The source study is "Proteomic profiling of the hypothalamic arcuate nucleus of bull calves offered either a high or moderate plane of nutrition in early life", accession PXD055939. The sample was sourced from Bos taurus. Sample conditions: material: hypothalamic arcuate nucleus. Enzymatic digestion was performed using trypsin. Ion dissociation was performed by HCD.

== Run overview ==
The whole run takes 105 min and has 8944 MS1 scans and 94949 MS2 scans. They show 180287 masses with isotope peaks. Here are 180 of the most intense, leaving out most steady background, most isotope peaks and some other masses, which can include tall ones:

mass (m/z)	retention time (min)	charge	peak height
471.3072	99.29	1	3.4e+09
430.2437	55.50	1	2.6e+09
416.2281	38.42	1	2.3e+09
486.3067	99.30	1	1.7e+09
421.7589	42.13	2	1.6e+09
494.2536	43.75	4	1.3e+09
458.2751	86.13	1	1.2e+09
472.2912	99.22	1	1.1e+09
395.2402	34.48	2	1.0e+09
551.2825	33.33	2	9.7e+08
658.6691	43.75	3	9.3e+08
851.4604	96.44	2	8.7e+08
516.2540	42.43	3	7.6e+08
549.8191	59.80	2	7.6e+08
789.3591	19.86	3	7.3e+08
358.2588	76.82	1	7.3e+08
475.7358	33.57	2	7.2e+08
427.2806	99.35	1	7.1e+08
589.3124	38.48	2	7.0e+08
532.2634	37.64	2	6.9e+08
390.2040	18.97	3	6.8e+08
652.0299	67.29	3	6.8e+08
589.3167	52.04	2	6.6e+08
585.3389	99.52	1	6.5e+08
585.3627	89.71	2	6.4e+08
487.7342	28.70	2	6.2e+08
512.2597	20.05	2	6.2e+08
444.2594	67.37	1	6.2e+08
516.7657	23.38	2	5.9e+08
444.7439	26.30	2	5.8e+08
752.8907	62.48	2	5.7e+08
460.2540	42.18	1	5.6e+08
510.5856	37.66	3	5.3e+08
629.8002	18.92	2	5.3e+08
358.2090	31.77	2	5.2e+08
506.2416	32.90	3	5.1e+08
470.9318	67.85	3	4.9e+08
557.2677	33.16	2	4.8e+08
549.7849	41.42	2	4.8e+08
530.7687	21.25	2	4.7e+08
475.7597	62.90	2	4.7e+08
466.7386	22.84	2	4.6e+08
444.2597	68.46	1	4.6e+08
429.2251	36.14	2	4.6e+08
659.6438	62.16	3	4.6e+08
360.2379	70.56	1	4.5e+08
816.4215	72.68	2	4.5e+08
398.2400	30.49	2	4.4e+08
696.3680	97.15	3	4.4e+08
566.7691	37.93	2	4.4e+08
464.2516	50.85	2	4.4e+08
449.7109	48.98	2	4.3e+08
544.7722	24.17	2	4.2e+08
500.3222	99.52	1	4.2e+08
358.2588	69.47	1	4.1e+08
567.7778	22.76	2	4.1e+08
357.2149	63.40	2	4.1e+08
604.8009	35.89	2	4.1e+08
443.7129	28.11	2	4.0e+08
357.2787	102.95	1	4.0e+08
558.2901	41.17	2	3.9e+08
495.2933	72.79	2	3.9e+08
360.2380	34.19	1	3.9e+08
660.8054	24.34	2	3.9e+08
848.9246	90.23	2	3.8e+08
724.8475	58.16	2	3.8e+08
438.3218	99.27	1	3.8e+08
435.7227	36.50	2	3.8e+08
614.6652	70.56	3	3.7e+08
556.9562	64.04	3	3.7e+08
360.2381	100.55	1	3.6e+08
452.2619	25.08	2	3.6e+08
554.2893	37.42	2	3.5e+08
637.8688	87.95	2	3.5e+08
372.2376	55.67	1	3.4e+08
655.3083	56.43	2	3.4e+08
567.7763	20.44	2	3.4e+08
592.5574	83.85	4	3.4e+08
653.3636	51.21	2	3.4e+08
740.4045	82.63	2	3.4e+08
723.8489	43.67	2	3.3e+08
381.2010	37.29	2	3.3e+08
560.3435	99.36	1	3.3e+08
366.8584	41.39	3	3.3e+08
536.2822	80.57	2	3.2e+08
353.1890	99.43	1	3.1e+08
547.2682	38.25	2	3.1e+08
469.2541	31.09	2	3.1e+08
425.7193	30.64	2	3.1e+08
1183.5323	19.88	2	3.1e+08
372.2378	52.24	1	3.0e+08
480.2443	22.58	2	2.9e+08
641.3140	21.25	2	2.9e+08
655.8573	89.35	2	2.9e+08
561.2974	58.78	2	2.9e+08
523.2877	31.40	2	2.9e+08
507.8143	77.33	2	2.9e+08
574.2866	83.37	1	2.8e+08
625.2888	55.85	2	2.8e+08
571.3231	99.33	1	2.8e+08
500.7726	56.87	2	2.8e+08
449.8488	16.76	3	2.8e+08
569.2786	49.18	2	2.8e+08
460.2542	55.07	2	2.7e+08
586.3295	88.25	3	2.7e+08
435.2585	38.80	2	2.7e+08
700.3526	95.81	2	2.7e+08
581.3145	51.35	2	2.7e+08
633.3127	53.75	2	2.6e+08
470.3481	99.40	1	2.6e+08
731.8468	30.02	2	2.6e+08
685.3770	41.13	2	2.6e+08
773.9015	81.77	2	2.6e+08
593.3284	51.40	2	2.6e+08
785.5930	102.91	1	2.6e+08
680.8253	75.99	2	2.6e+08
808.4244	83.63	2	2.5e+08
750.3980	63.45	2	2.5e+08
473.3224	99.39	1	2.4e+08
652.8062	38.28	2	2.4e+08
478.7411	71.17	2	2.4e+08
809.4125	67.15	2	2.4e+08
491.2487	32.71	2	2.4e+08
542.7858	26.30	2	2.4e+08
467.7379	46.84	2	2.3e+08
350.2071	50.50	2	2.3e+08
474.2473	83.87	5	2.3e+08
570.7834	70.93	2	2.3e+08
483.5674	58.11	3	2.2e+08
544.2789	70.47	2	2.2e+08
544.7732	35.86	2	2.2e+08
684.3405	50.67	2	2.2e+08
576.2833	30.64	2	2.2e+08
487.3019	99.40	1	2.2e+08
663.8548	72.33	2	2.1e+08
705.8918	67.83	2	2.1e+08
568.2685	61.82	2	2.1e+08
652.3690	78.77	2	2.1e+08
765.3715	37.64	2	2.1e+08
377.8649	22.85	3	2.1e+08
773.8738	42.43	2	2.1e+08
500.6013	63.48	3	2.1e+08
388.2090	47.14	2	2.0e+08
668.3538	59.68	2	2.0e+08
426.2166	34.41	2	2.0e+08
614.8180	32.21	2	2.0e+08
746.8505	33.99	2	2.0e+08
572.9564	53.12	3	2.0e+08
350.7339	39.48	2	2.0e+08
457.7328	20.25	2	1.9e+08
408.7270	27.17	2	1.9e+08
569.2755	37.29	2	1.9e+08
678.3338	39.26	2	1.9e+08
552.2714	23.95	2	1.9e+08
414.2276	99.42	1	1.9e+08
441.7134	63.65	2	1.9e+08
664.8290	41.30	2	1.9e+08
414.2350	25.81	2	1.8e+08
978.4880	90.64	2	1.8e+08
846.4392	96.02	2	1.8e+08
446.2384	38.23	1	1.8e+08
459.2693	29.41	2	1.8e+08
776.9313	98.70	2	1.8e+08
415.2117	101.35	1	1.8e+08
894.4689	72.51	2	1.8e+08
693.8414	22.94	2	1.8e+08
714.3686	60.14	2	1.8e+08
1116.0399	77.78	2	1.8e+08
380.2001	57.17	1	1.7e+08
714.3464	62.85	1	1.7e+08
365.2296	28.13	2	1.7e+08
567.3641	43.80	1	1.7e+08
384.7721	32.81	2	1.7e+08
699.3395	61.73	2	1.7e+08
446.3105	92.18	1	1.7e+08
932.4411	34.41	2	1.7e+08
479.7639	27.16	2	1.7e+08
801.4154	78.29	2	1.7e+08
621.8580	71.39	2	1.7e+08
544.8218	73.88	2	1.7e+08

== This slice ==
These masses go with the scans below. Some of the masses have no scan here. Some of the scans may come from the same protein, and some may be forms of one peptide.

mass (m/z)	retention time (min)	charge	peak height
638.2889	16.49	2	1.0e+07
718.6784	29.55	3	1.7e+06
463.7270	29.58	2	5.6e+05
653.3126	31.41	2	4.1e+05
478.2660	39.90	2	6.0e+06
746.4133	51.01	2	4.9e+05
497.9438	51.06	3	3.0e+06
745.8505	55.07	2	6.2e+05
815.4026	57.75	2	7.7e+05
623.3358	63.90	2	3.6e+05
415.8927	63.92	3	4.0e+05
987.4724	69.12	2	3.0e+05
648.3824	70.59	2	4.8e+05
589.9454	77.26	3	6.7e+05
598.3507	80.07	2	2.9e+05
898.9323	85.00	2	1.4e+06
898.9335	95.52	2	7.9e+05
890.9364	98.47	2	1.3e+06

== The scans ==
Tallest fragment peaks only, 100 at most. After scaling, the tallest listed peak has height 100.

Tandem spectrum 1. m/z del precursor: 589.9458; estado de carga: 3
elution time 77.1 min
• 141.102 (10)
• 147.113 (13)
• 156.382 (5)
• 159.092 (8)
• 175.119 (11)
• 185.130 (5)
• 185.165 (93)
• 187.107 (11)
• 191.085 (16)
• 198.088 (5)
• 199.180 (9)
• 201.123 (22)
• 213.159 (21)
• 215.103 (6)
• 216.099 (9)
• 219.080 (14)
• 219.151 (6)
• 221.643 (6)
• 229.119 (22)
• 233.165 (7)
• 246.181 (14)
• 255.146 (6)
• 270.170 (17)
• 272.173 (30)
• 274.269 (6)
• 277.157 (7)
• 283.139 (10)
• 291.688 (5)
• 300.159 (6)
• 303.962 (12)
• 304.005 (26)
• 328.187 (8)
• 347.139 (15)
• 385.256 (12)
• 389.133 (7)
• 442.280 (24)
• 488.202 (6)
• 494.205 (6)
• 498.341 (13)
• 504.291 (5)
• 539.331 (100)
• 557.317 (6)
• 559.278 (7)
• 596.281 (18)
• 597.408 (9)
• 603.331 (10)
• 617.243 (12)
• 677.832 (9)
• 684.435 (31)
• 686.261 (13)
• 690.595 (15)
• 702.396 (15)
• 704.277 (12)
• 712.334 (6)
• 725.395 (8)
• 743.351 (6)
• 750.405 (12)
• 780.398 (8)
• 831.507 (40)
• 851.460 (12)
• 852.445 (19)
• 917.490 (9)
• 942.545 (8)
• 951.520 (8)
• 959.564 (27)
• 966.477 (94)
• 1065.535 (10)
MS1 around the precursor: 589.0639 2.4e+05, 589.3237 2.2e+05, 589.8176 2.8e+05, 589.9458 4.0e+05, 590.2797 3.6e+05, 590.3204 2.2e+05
Annotation: y1 +R = 175.119 | y4 +PLG = 442.280 | y4^2 = 221.643 | y5 +P = 539.331 | y5^2 = 270.170 | y6 +Y = 702.396 | y8 +SQ = 917.490 | b3 +PMC[Carbamidomethyl] = 389.133 | b4 +V = 488.202 | b5 +E = 617.243 | b6 +S = 704.277 | b6-18 = 686.261
Hits: {"PMC[Carbamidomethyl]VESFSQYPPLGR": "secure"}
From: Elongation factor 1-alpha 2 (EEF1A2, Q32PH8)

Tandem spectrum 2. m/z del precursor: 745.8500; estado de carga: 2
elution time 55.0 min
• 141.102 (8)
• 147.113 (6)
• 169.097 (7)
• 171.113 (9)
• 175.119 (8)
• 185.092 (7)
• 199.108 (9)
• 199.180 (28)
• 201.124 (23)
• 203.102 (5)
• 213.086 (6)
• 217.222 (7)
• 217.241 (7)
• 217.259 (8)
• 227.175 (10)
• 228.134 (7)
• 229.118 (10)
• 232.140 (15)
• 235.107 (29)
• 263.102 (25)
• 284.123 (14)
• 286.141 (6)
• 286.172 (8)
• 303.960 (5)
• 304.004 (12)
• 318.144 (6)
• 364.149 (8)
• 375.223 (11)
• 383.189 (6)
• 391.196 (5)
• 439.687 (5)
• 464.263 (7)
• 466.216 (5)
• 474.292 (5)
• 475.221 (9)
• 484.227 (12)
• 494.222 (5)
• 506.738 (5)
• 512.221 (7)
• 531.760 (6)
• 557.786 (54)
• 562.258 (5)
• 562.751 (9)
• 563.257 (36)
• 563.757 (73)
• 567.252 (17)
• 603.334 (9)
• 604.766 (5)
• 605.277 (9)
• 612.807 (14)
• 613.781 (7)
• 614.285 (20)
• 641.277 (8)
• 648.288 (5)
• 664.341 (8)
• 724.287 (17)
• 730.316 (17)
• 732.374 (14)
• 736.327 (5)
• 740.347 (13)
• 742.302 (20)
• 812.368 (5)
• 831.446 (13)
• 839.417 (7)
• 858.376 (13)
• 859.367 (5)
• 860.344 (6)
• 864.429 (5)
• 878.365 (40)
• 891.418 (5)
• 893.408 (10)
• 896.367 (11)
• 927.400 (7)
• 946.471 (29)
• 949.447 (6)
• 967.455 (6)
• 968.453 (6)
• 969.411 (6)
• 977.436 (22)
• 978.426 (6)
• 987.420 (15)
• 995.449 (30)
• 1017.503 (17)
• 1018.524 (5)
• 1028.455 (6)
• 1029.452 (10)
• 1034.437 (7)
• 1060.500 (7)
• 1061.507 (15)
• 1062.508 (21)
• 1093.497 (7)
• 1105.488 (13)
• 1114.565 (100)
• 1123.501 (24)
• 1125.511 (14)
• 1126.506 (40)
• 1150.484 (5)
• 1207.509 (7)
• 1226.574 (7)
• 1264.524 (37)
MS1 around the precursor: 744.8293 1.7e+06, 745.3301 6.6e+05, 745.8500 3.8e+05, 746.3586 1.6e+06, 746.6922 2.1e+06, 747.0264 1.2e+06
Annotation: y1 +R = 175.119 | y2 +G = 232.140 | y5 +GYD = 567.252 | y6 +Y = 730.316 | y7 +Q = 858.376 | y8 +E = 987.420 | y9 +Y = 1150.484 | y10 +G = 1207.509 | y11 +G = 1264.524 | b2 +LL = 227.175 | y8-18 = 969.411 | a2 = 199.180
Hits: {"LLGGYEQYGYDGR": "secure"}
From: MHC class I molecule (D18.2, Q95394)
Looks chimeric with: ETGTEHSPGVQPADVEEVVEK [z=3] - y1 = 147.113 | y3 = 375.223 | y4 = 474.292 | y5 = 603.334 | y6 = 732.374 | b7 = 742.302 | y7 = 831.446 | y8 = 946.471 | b10 = 995.449 | y10 = 1114.565 | b11 = 1123.501

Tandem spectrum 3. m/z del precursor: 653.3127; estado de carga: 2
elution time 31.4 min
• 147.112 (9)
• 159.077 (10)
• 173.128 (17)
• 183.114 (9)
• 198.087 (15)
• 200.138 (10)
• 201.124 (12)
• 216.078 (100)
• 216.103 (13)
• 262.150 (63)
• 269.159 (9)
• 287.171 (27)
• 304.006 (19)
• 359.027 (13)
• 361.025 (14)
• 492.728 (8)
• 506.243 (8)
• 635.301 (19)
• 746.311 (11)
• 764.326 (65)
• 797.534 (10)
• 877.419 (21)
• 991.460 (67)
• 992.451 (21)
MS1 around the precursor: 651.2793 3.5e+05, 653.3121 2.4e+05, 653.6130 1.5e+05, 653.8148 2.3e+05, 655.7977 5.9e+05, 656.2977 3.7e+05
Annotation: y1 +K = 147.112 | y4 +ETE = 506.243 | y5 +E = 635.301 | y6 +E = 764.326 | y7 +I = 877.419 | y8 +N = 991.460 | b2 +AS = 159.077 | y6-18 = 746.311 | b3-18 = 198.087
Hits: {"ASGVNIEEETEK": "secure"}
From: NFX1-type zinc finger-containing protein 1 (ZNFX1, E1BN24)

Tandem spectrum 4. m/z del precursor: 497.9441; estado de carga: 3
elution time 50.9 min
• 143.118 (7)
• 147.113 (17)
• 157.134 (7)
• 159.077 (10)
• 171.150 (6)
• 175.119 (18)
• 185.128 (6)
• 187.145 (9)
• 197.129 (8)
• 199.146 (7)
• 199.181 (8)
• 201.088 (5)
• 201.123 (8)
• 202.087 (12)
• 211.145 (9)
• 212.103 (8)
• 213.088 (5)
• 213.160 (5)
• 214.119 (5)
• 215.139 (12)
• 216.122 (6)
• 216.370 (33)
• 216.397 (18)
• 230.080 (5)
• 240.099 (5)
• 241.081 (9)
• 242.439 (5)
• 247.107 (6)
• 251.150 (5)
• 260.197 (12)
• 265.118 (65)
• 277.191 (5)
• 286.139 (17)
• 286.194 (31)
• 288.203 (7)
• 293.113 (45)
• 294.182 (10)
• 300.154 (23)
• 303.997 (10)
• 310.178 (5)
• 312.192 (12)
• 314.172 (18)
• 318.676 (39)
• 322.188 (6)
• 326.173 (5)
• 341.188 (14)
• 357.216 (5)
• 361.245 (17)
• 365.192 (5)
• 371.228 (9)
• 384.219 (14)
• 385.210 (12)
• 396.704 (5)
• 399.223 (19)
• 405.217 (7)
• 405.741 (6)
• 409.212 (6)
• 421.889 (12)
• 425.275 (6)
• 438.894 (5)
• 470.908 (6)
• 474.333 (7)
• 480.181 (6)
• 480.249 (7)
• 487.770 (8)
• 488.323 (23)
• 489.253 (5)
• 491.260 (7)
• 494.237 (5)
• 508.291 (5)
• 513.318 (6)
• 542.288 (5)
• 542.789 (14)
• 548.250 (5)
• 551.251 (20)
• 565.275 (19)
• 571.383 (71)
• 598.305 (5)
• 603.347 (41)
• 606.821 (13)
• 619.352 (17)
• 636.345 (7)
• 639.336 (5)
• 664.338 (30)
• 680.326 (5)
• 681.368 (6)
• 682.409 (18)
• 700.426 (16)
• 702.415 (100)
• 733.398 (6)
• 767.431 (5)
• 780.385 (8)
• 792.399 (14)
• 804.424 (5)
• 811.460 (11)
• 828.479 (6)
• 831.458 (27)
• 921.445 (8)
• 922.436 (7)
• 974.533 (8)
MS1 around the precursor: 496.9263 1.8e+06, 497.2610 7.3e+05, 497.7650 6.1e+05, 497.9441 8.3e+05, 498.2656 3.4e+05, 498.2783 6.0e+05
Annotation: y1 +K = 147.113 | y2 +L = 260.197 | y3 +T = 361.245 | y4 +L = 474.333 | y5 +P = 571.383 | y5^2 = 286.194 | y6 +E = 700.426 | y7 +Q = 828.479 | b3 +VQH = 365.192 | b4 +E = 494.237 | b5 +G = 551.251 | b6 +L = 664.338 | b7 +Q = 792.399 | b7^2 = 396.704 | b8 +E = 921.445 | y5-18^2 = 277.191 | y6-18 = 682.409 | y7-17 = 811.460 | y7-18^2 = 405.741 | a6 = 636.345 | internal-PLT-18 = 294.182 | internal-EGL = 300.154 | internal-PLT = 312.192 | internal-PLTL = 425.275
Hits: {"VQHEGLQEPLTLK": "secure"}
From: MHC class I molecule (D18.2, Q95394)

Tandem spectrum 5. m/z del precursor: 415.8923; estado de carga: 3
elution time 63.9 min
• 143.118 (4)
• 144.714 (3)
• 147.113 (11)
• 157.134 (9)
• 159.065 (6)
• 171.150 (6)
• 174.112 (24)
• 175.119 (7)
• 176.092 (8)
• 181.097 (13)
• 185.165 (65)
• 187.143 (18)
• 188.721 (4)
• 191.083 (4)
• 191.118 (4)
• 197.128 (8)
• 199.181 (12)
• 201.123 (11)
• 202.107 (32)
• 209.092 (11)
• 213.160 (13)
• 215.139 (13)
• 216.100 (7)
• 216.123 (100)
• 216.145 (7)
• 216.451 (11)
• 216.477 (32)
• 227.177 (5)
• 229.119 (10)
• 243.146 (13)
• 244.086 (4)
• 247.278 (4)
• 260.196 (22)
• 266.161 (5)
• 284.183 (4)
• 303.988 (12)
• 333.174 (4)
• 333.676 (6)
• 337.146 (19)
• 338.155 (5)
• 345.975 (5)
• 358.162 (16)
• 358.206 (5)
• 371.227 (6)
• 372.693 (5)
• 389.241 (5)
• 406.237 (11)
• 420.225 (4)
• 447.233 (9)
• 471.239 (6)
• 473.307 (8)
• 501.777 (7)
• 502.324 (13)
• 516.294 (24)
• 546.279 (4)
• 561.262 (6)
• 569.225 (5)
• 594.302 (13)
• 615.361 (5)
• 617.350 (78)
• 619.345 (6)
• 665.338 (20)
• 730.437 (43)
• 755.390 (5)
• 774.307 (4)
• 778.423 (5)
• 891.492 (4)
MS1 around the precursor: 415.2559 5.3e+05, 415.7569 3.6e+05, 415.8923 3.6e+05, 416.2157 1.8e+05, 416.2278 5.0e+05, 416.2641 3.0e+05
Annotation: y1 +K = 147.113 | y3 +YH = 447.233 | y4 +F = 594.302 | y5 +A = 665.338 | y5^2 = 333.174 | y6 +I = 778.423 | y2-18 = 266.161 | y8-17^2 = 501.777 | b2-18 = 209.092 | b3-18 = 337.146
Hits: {"EPQLIAFYHK": "probable"}
From: Sodium/hydrogen exchanger 1 (SLC9A1, Q28036)

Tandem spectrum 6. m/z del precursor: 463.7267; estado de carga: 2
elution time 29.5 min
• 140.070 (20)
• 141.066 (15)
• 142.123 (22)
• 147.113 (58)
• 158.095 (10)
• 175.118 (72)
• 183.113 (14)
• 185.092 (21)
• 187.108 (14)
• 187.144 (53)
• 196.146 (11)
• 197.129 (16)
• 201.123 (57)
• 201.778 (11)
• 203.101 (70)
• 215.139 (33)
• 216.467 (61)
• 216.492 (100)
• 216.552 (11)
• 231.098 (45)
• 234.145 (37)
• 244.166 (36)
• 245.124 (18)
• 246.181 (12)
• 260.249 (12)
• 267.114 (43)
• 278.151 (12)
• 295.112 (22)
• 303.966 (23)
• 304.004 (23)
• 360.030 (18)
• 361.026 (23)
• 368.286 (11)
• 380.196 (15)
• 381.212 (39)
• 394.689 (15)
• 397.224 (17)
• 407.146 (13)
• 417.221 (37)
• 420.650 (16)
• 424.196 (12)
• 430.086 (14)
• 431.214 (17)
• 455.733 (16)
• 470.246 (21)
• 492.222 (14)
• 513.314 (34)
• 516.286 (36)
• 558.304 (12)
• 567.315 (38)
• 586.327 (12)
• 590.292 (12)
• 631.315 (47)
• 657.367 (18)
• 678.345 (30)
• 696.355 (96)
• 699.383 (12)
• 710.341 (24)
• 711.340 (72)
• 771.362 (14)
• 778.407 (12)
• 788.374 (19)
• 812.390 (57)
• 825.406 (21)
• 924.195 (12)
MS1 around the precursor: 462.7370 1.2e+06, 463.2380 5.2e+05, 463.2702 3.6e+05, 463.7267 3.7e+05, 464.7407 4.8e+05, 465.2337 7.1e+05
Annotation: y1 +K = 147.113 | y2 +S = 234.145 | y3 +F = 381.212 | y5 +SV = 567.315 | y6 +E = 696.355 | y7 +E = 825.406 | b2 +TE = 231.098 | y6-18 = 678.345 | a2 = 203.101
Hits: {"TEESVFSK": "secure"}
From: Glomulin, FKBP associated protein (GLMN, E1BA27)

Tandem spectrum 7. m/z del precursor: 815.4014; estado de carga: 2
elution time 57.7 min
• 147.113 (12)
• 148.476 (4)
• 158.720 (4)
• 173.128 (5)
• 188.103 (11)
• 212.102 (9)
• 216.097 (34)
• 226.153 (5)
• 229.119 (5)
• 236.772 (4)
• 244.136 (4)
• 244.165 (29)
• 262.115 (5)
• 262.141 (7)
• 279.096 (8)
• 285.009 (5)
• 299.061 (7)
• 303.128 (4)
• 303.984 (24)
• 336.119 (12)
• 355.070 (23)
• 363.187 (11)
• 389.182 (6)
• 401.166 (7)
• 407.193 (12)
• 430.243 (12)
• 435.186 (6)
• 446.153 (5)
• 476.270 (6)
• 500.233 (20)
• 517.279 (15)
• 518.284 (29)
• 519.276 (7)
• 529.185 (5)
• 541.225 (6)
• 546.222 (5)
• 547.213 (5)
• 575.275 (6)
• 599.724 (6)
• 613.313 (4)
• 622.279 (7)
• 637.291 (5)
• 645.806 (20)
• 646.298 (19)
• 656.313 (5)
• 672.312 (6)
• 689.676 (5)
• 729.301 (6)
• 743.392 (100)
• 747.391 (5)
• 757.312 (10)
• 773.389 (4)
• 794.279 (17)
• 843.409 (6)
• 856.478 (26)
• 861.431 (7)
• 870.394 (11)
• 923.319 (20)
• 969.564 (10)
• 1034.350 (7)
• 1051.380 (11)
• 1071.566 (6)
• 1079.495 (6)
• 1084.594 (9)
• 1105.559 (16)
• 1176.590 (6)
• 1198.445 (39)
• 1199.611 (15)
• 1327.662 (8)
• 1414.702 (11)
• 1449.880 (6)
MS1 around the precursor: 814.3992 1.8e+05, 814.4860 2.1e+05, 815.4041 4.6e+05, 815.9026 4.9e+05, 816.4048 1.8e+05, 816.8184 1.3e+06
Annotation: y1 +K = 147.113 | y2 +P = 244.165 | y7 = 743.392 | y8 +L = 856.478 | y9 +L = 969.564 | y10 +D = 1084.594 | y11 +D = 1199.611 | y12 +Q = 1327.662 | y13 +S = 1414.702 | b2 +NT = 216.097 | b3 +S = 303.128 | b5 +QD = 546.222 | y2-18 = 226.153 | b5-17 = 529.185 | b8-17 = 870.394 | a2 = 188.103 | internal-PTSD = 401.166 | internal-SQDD = 446.153 | internal-PTSDV = 500.233
Hits: {"NTSQDDLLPTSDVPK": "secure"}
From: RNA polymerase II-associated protein 3 (RPAP3, A0AAA9SL80)

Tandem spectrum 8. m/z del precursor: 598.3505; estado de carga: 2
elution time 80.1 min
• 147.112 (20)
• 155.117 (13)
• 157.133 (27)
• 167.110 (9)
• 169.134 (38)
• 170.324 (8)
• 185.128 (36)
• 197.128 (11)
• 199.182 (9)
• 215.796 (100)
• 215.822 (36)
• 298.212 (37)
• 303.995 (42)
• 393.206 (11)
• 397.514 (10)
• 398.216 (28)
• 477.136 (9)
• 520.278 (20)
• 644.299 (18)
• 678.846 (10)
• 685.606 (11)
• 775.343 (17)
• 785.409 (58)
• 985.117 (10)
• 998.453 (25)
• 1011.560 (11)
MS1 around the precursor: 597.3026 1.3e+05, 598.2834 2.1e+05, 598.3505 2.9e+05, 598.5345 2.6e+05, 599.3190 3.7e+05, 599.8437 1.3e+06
Annotation: y1 +K = 147.112 | y7 = 785.409 | y7^2 = 393.206 | y9 +LL = 1011.560 | b2 +AI = 185.128 | b3 +L = 298.212 | a2 = 157.133
Hits: {"AILLPDLSEPK": "probable"}
From: AT-hook containing transcription factor 1 (AHCTF1, A0ABI0NZI5)

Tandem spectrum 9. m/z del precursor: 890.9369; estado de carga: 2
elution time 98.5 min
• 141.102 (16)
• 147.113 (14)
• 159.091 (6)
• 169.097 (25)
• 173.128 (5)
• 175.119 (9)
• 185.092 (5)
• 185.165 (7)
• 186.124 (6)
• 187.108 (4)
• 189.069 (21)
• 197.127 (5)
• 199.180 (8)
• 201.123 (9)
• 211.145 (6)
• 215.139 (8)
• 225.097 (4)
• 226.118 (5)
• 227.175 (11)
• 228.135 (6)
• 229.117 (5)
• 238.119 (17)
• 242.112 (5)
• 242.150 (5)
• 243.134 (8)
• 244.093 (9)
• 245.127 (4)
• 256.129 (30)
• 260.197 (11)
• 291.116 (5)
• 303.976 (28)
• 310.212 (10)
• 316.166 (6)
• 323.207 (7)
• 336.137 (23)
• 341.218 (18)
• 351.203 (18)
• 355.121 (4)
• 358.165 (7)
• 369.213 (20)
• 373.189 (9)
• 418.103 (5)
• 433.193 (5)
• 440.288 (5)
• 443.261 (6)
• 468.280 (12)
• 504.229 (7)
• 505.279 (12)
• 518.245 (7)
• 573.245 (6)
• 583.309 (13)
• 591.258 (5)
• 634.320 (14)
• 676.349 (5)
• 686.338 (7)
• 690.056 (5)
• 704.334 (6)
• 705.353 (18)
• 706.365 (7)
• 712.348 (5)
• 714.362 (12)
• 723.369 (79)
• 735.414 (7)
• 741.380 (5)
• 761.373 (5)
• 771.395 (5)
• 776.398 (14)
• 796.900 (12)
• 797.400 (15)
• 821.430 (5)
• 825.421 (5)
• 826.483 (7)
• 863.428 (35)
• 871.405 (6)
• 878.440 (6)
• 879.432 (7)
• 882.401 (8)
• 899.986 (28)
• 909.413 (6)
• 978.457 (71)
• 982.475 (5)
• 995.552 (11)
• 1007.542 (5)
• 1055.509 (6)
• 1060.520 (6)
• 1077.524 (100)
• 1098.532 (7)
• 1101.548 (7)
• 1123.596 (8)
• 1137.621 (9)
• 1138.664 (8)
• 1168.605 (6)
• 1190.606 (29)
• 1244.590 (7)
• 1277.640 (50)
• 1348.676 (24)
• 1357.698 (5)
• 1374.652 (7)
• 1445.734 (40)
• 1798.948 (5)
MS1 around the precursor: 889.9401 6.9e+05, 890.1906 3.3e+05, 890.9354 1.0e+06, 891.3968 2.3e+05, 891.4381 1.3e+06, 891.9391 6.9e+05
Annotation: y1 +K = 147.113 | y2 +I = 260.197 | y4 +NM = 505.279 | y5 +E = 634.320 | y6 +A = 705.353 | y7 +A = 776.398 | y8 +S = 863.428 | y9 +D = 978.457 | y10 +V = 1077.524 | y11 +I = 1190.606 | y12 +S = 1277.640 | y13 +A = 1348.676 | y14 +P = 1445.734 | y14^2 = 723.369 | y15^2 +F = 796.900 | y16^2 +G = 825.421 | b2 +MG = 189.069 | b3 +F = 336.137 | b4 +P = 433.193 | b5 +A = 504.229 | b6 +S = 591.258 | b7 +I = 704.334 | y14-18^2 = 714.362 | b6-18 = 573.245 | b7-18 = 686.338 | a7 = 676.349 | internal-PA-28 = 141.102 | internal-PA = 169.097 | internal-SI-28 = 173.128 | internal-SI = 201.123 | internal-PAS-18 = 238.119 | internal-EN = 244.093 | internal-FP = 245.127 | internal-PAS = 256.129 | internal-FPA = 316.166 | internal-PASI = 369.213 | internal-GFPA = 373.189 | internal-PASIV = 468.280 | internal-PASIVD = 583.309 | y15^2 iso1 = 797.400
Hits: {"MGFPASIVDSAAENMIK": "secure"}
From: Succinate--CoA ligase [ADP-forming] subunit beta, mitochondrial (SUCLA2, Q148D5)

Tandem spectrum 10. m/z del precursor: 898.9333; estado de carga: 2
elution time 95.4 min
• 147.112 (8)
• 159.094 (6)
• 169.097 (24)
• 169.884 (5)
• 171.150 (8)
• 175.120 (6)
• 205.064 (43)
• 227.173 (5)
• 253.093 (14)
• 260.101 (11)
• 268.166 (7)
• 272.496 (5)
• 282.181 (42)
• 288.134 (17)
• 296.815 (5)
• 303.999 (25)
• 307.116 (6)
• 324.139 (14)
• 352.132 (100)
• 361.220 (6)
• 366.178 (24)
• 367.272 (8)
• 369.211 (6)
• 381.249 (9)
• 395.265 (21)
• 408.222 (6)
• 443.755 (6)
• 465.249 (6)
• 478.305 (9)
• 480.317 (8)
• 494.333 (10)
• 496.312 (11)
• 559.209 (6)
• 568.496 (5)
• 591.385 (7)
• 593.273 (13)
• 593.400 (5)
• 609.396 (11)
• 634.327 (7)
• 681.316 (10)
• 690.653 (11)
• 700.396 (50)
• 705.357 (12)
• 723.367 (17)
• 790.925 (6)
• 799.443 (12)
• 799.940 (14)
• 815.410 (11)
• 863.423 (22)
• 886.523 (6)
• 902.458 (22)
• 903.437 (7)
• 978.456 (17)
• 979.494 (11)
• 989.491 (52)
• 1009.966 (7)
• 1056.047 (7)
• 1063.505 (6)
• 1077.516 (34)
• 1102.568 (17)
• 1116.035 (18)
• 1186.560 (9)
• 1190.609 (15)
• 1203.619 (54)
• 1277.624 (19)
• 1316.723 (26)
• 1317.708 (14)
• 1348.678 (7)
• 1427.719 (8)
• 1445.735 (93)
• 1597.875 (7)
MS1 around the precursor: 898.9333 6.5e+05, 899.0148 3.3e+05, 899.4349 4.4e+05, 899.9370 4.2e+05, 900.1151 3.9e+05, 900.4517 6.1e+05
Compared with scan 9, the neutral mass is about 15.99 Da heavier. The peaks in common include scan 9's y8, y9, y10, y11, y12, y13, y14 and y14^2. Shifted by that mass: that scan's b2 to 205.064, b3 to 352.132.
Annotation: y1 +K = 147.112 | y5 = 634.327 | y6 +A = 705.357 | y8 +SA = 863.423 | y9 +D = 978.456 | y10 +V = 1077.516 | y11 +I = 1190.609 | y12 +S = 1277.624 | y13 +A = 1348.678 | y14 +P = 1445.735 | y14^2 = 723.367 | b2 +M[Oxidation]G = 205.064 | b3 +F = 352.132 | y14-18 = 1427.719 | b3-64 = 288.134 | a3 = 324.139 | internal-PASI = 369.211
Hits: {"M[Oxidation]GFPASIVDSAAENMIK": "secure"}
From: Succinate--CoA ligase [ADP-forming] subunit beta, mitochondrial (SUCLA2, Q148D5)
Looks chimeric with: VVPALITLSSDPEISVR [z=2] - y1 = 175.120 | y3 = 361.220 | b5 = 480.317 | b6 = 593.400 | y6 = 700.396 | y8 = 902.458 | y9 = 989.491 | y10 = 1102.568 | y11 = 1203.619 | y15 = 1597.875

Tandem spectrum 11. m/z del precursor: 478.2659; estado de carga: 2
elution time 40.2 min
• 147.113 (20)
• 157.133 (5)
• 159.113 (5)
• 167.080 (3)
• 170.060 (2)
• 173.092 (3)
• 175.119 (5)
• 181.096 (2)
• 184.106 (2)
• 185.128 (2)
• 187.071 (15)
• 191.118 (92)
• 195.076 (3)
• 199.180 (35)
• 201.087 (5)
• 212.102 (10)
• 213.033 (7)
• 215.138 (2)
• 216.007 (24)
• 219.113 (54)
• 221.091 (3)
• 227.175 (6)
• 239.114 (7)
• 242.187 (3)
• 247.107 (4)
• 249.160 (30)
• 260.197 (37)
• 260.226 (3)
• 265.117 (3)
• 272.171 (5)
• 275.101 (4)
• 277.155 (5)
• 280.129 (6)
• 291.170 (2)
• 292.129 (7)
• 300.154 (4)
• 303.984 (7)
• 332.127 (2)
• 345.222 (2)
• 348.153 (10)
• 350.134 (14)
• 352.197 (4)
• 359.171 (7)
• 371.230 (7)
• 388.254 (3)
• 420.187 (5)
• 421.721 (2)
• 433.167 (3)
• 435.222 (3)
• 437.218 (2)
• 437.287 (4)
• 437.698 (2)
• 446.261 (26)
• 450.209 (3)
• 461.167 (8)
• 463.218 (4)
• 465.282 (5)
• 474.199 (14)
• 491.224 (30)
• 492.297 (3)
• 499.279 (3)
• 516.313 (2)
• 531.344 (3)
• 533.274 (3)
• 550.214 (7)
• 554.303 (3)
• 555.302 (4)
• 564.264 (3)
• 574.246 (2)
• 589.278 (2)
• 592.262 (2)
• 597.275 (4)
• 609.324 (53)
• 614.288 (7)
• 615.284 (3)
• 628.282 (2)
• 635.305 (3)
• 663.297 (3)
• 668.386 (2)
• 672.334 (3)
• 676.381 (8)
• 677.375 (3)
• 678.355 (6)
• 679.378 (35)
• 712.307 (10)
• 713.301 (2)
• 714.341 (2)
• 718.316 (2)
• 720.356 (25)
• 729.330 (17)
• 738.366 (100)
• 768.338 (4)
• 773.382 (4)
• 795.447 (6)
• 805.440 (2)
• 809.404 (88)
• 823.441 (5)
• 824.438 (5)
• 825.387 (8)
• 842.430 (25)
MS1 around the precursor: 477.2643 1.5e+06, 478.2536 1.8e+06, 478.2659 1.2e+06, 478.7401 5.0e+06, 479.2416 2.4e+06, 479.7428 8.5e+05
Annotation: y1 +K = 147.113 | y2 +L = 260.197 | y3 +Q = 388.254 | y4 +Q = 516.313 | y5 +Y = 679.378 | y6 +Y = 842.430 | y6^2 = 421.721 | b2 +LY = 277.155 | y2-18 = 242.187 | y3-17 = 371.230 | y4-17 = 499.279 | a2 = 249.160 | internal-YQQ = 420.187 | internal-YQQL = 533.274
Hits: {"LYYQQLK": "secure"}
From: Ubiquitin carboxyl-terminal hydrolase 7 (USP7, A0AAA9RSD8)
Looks chimeric with: FAEYGEIK [z=2] - b2 = 219.113 | b3 = 348.153 | y4 = 446.261 | y5 = 609.324 | y6 = 738.366 | y7 = 809.404

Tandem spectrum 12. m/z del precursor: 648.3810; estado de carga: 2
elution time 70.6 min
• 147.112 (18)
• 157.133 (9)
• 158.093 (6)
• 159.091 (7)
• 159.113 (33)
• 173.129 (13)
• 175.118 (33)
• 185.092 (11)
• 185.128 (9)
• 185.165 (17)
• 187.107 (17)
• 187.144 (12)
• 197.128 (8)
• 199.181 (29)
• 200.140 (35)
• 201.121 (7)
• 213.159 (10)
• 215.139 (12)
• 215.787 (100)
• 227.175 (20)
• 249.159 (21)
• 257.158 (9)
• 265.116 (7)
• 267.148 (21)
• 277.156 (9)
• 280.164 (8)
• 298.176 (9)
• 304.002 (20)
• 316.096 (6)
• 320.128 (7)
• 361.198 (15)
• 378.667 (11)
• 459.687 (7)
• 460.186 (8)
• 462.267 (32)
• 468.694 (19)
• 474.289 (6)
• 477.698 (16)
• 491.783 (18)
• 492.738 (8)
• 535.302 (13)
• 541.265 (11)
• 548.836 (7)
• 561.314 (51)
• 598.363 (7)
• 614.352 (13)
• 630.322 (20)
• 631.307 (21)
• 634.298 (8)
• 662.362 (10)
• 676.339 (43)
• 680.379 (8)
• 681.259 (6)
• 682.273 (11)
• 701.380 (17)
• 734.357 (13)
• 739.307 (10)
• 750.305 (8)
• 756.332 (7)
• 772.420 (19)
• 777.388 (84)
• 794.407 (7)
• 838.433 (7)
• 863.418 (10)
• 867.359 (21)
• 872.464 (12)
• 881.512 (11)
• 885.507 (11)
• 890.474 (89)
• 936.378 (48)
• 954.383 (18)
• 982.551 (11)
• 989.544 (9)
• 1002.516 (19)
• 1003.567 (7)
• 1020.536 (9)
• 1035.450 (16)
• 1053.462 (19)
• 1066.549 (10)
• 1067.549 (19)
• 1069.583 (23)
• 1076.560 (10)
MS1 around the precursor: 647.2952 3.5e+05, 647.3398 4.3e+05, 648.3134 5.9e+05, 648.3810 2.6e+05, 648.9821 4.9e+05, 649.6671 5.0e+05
Annotation: y1 +K = 147.112 | y6 = 614.352 | y7 +S = 701.380 | y8 +A = 772.420 | y9 +L = 885.507 | y10 +P = 982.551 | y10^2 = 491.783 | y11 +S = 1069.583 | y11^2 = 535.302 | b2 +LI = 227.175 | a2 = 199.181
Hits: {"LISPLASPVDGVK": "probable"}
From: AT-hook containing transcription factor 1 (AHCTF1, A0ABI0NZI5)
Looks chimeric with: SVEHNDGQSVLTDSLWR [z=3] - y1 = 175.118 | b2 = 187.107 | y2 = 361.198 | y4 = 561.314 | y5 = 676.339 | b6 = 682.273 | y6 = 777.388 | b8 = 867.359 | y7 = 890.474 | y8 = 989.544 | b10 = 1053.462

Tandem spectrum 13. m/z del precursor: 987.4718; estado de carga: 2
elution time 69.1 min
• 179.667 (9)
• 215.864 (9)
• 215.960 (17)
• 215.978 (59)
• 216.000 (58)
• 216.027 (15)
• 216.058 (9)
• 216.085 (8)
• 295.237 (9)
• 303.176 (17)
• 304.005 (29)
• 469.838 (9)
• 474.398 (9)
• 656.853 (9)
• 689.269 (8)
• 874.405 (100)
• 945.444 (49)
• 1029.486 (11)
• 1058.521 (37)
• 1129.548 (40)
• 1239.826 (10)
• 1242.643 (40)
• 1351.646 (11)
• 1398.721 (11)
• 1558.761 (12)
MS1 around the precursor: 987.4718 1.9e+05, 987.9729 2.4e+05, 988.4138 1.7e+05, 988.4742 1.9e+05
Annotation: y3 +GAR = 303.176 | y10 = 874.405 | y11 +A = 945.444 | y12 +L = 1058.521 | y13 +A = 1129.548 | y14 +L = 1242.643 | y16 +GV = 1398.721 | y17 +C[Carbamidomethyl] = 1558.761 | b11 = 1029.486
Hits: {"GSGDVC[Carbamidomethyl]GVLALAPGSSAGDGAR": "probable"}
From: Probable N-acetyltransferase 14 (NAT14, Q3MHZ1)

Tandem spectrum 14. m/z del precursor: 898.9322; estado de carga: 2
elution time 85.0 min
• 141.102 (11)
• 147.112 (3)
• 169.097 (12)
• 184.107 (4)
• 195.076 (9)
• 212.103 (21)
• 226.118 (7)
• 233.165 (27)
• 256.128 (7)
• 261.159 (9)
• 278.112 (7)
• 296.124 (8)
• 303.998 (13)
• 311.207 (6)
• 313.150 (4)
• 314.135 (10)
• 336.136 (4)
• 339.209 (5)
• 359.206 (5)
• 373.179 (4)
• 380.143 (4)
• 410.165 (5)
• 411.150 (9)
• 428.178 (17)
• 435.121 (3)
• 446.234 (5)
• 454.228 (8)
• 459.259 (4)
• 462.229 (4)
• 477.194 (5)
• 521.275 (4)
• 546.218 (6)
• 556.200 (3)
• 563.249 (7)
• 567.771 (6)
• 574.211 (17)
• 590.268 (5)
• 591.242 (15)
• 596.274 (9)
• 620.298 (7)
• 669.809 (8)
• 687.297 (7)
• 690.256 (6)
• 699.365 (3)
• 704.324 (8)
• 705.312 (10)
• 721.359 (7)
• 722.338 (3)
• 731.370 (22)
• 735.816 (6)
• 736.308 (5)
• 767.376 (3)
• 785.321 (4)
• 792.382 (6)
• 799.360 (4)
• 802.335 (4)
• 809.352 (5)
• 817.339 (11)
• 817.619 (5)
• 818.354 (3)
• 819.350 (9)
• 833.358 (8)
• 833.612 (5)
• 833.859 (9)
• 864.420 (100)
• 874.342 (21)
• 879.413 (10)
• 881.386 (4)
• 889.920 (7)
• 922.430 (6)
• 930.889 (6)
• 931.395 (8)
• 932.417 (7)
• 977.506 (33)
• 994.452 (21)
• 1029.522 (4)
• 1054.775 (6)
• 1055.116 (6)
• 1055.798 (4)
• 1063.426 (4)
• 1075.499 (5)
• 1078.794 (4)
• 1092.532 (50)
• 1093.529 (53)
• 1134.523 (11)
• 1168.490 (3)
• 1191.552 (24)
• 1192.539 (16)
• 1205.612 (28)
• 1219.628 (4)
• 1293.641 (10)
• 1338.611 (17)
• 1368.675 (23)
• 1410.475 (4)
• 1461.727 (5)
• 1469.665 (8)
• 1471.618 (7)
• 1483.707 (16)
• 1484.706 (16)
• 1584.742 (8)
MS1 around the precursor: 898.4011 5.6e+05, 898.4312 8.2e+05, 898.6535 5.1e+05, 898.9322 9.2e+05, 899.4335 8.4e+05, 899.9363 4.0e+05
Compared with scan 9, the neutral mass is about 15.99 Da heavier. Recurring here: that scan's b3 and y1. Moved by the same mass: scan 9's y4 to 521.275, y6 to 721.359, y7 to 792.382, y8 to 879.413, y9 to 994.452.
Annotation: y1 +K = 147.112 | y4 +NM[Oxidation]I = 521.275 | y6 +AE = 721.359 | y7 +A = 792.382 | y8 +S = 879.413 | y9 +D = 994.452 | y10 +V = 1093.529 | y12 +SI = 1293.641 | y14 +PA = 1461.727 | y14^2 = 731.370 | b3 +MGF = 336.136 | y6-17 = 704.324 | y10-64 = 1029.522 | y10-18 = 1075.499 | y14-64^2 = 699.365 | parent-18^2 = 889.920
Hits: {"MGFPASIVDSAAENM[Oxidation]IK": "probable"}
From: Succinate--CoA ligase [ADP-forming] subunit beta, mitochondrial (SUCLA2, Q148D5)
Looks chimeric with: NPTDYIDLPFSSSPSR [z=2] - b2 = 212.103 | b3 = 313.150 | y3 = 359.206 | b4 = 428.178 | y4 = 446.234 | b5 = 591.242 | y6 = 620.298 | b7 = 819.350 | y8 = 864.420 | y9 = 977.506 | y10 = 1092.532 | y11 = 1205.612 | y12 = 1368.675 | y13 = 1483.707

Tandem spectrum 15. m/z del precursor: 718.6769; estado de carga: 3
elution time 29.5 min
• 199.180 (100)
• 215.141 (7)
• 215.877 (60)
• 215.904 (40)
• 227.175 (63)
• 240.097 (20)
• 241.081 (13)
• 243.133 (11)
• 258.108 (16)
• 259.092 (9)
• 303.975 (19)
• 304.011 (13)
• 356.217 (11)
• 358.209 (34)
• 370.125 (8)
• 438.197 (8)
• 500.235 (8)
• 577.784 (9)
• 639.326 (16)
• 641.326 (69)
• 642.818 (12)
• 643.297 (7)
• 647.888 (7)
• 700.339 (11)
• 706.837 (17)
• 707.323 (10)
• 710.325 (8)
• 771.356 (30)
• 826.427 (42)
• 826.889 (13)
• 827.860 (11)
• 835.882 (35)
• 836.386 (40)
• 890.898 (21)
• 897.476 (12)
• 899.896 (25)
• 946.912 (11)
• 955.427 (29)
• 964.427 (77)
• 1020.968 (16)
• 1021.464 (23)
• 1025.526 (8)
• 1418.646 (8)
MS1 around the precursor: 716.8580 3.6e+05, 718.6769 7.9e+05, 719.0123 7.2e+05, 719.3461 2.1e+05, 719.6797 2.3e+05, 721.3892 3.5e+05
Annotation: y3 +PNK = 358.209 | y6 +PGE = 641.326 | y8 +GK = 826.427 | y9 +A = 897.476 | y10 +Q = 1025.526 | y11^2 +E = 577.784 | y13^2 +EE = 706.837 | y14^2 +E = 771.356 | y15^2 +E = 835.882 | y16^2 +Q = 899.896 | y17^2 +E = 964.427 | y18^2 +L = 1020.968 | b2 +IL = 227.175 | b3 +E = 356.217 | y15-18^2 = 826.889 | y16-18^2 = 890.898 | y17-18^2 = 955.427 | a2 = 199.180 | internal-EQ-18 = 240.097 | internal-EE-18 = 241.081 | internal-LE = 243.133 | internal-EQ = 258.108 | internal-EE = 259.092 | internal-LEQE = 500.235 | y15^2 iso1 = 836.386 | y18^2 iso1 = 1021.464
Hits: {"ILEQEEEEEQAGKPGEPNK": "secure"}
From: Serrate RNA effector molecule homolog (SRRT, A4IFB1)

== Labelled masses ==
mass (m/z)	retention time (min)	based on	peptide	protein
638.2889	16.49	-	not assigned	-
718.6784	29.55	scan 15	ILEQEEEEEQAGKPGEPNK	SRRT
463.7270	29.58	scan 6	TEESVFSK	GLMN
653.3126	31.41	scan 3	ASGVNIEEETEK	ZNFX1
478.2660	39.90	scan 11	LYYQQLK	USP7
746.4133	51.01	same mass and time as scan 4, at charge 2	VQHEGLQEPLTLK	D18.2
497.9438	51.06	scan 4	VQHEGLQEPLTLK	D18.2
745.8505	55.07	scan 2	LLGGYEQYGYDGR	D18.2
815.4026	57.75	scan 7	NTSQDDLLPTSDVPK	RPAP3
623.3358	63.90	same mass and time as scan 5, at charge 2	EPQLIAFYHK	SLC9A1
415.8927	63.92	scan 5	EPQLIAFYHK	SLC9A1
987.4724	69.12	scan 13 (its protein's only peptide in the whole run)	GSGDVC[Carbamidomethyl]GVLALAPGSSAGDGAR	NAT14 (rests on one peptide)
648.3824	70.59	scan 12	LISPLASPVDGVK	AHCTF1
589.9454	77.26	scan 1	PMC[Carbamidomethyl]VESFSQYPPLGR	EEF1A2
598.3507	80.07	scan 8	AILLPDLSEPK	AHCTF1
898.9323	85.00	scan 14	MGFPASIVDSAAENM[Oxidation]IK	SUCLA2
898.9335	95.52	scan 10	M[Oxidation]GFPASIVDSAAENMIK	SUCLA2
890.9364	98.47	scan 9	MGFPASIVDSAAENMIK	SUCLA2

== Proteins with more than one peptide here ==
- Scans 2 and 4: 2 peptides of MHC class I molecule (D18.2, Q95394). These scans cover residues 133-145 and 285-297 of its 363 residues.
- Scans 8 and 12: 2 peptides of AT-hook containing transcription factor 1 (AHCTF1, A0ABI0NZI5). These scans cover residues 2148-2158 and 2265-2277 of its 2311 residues.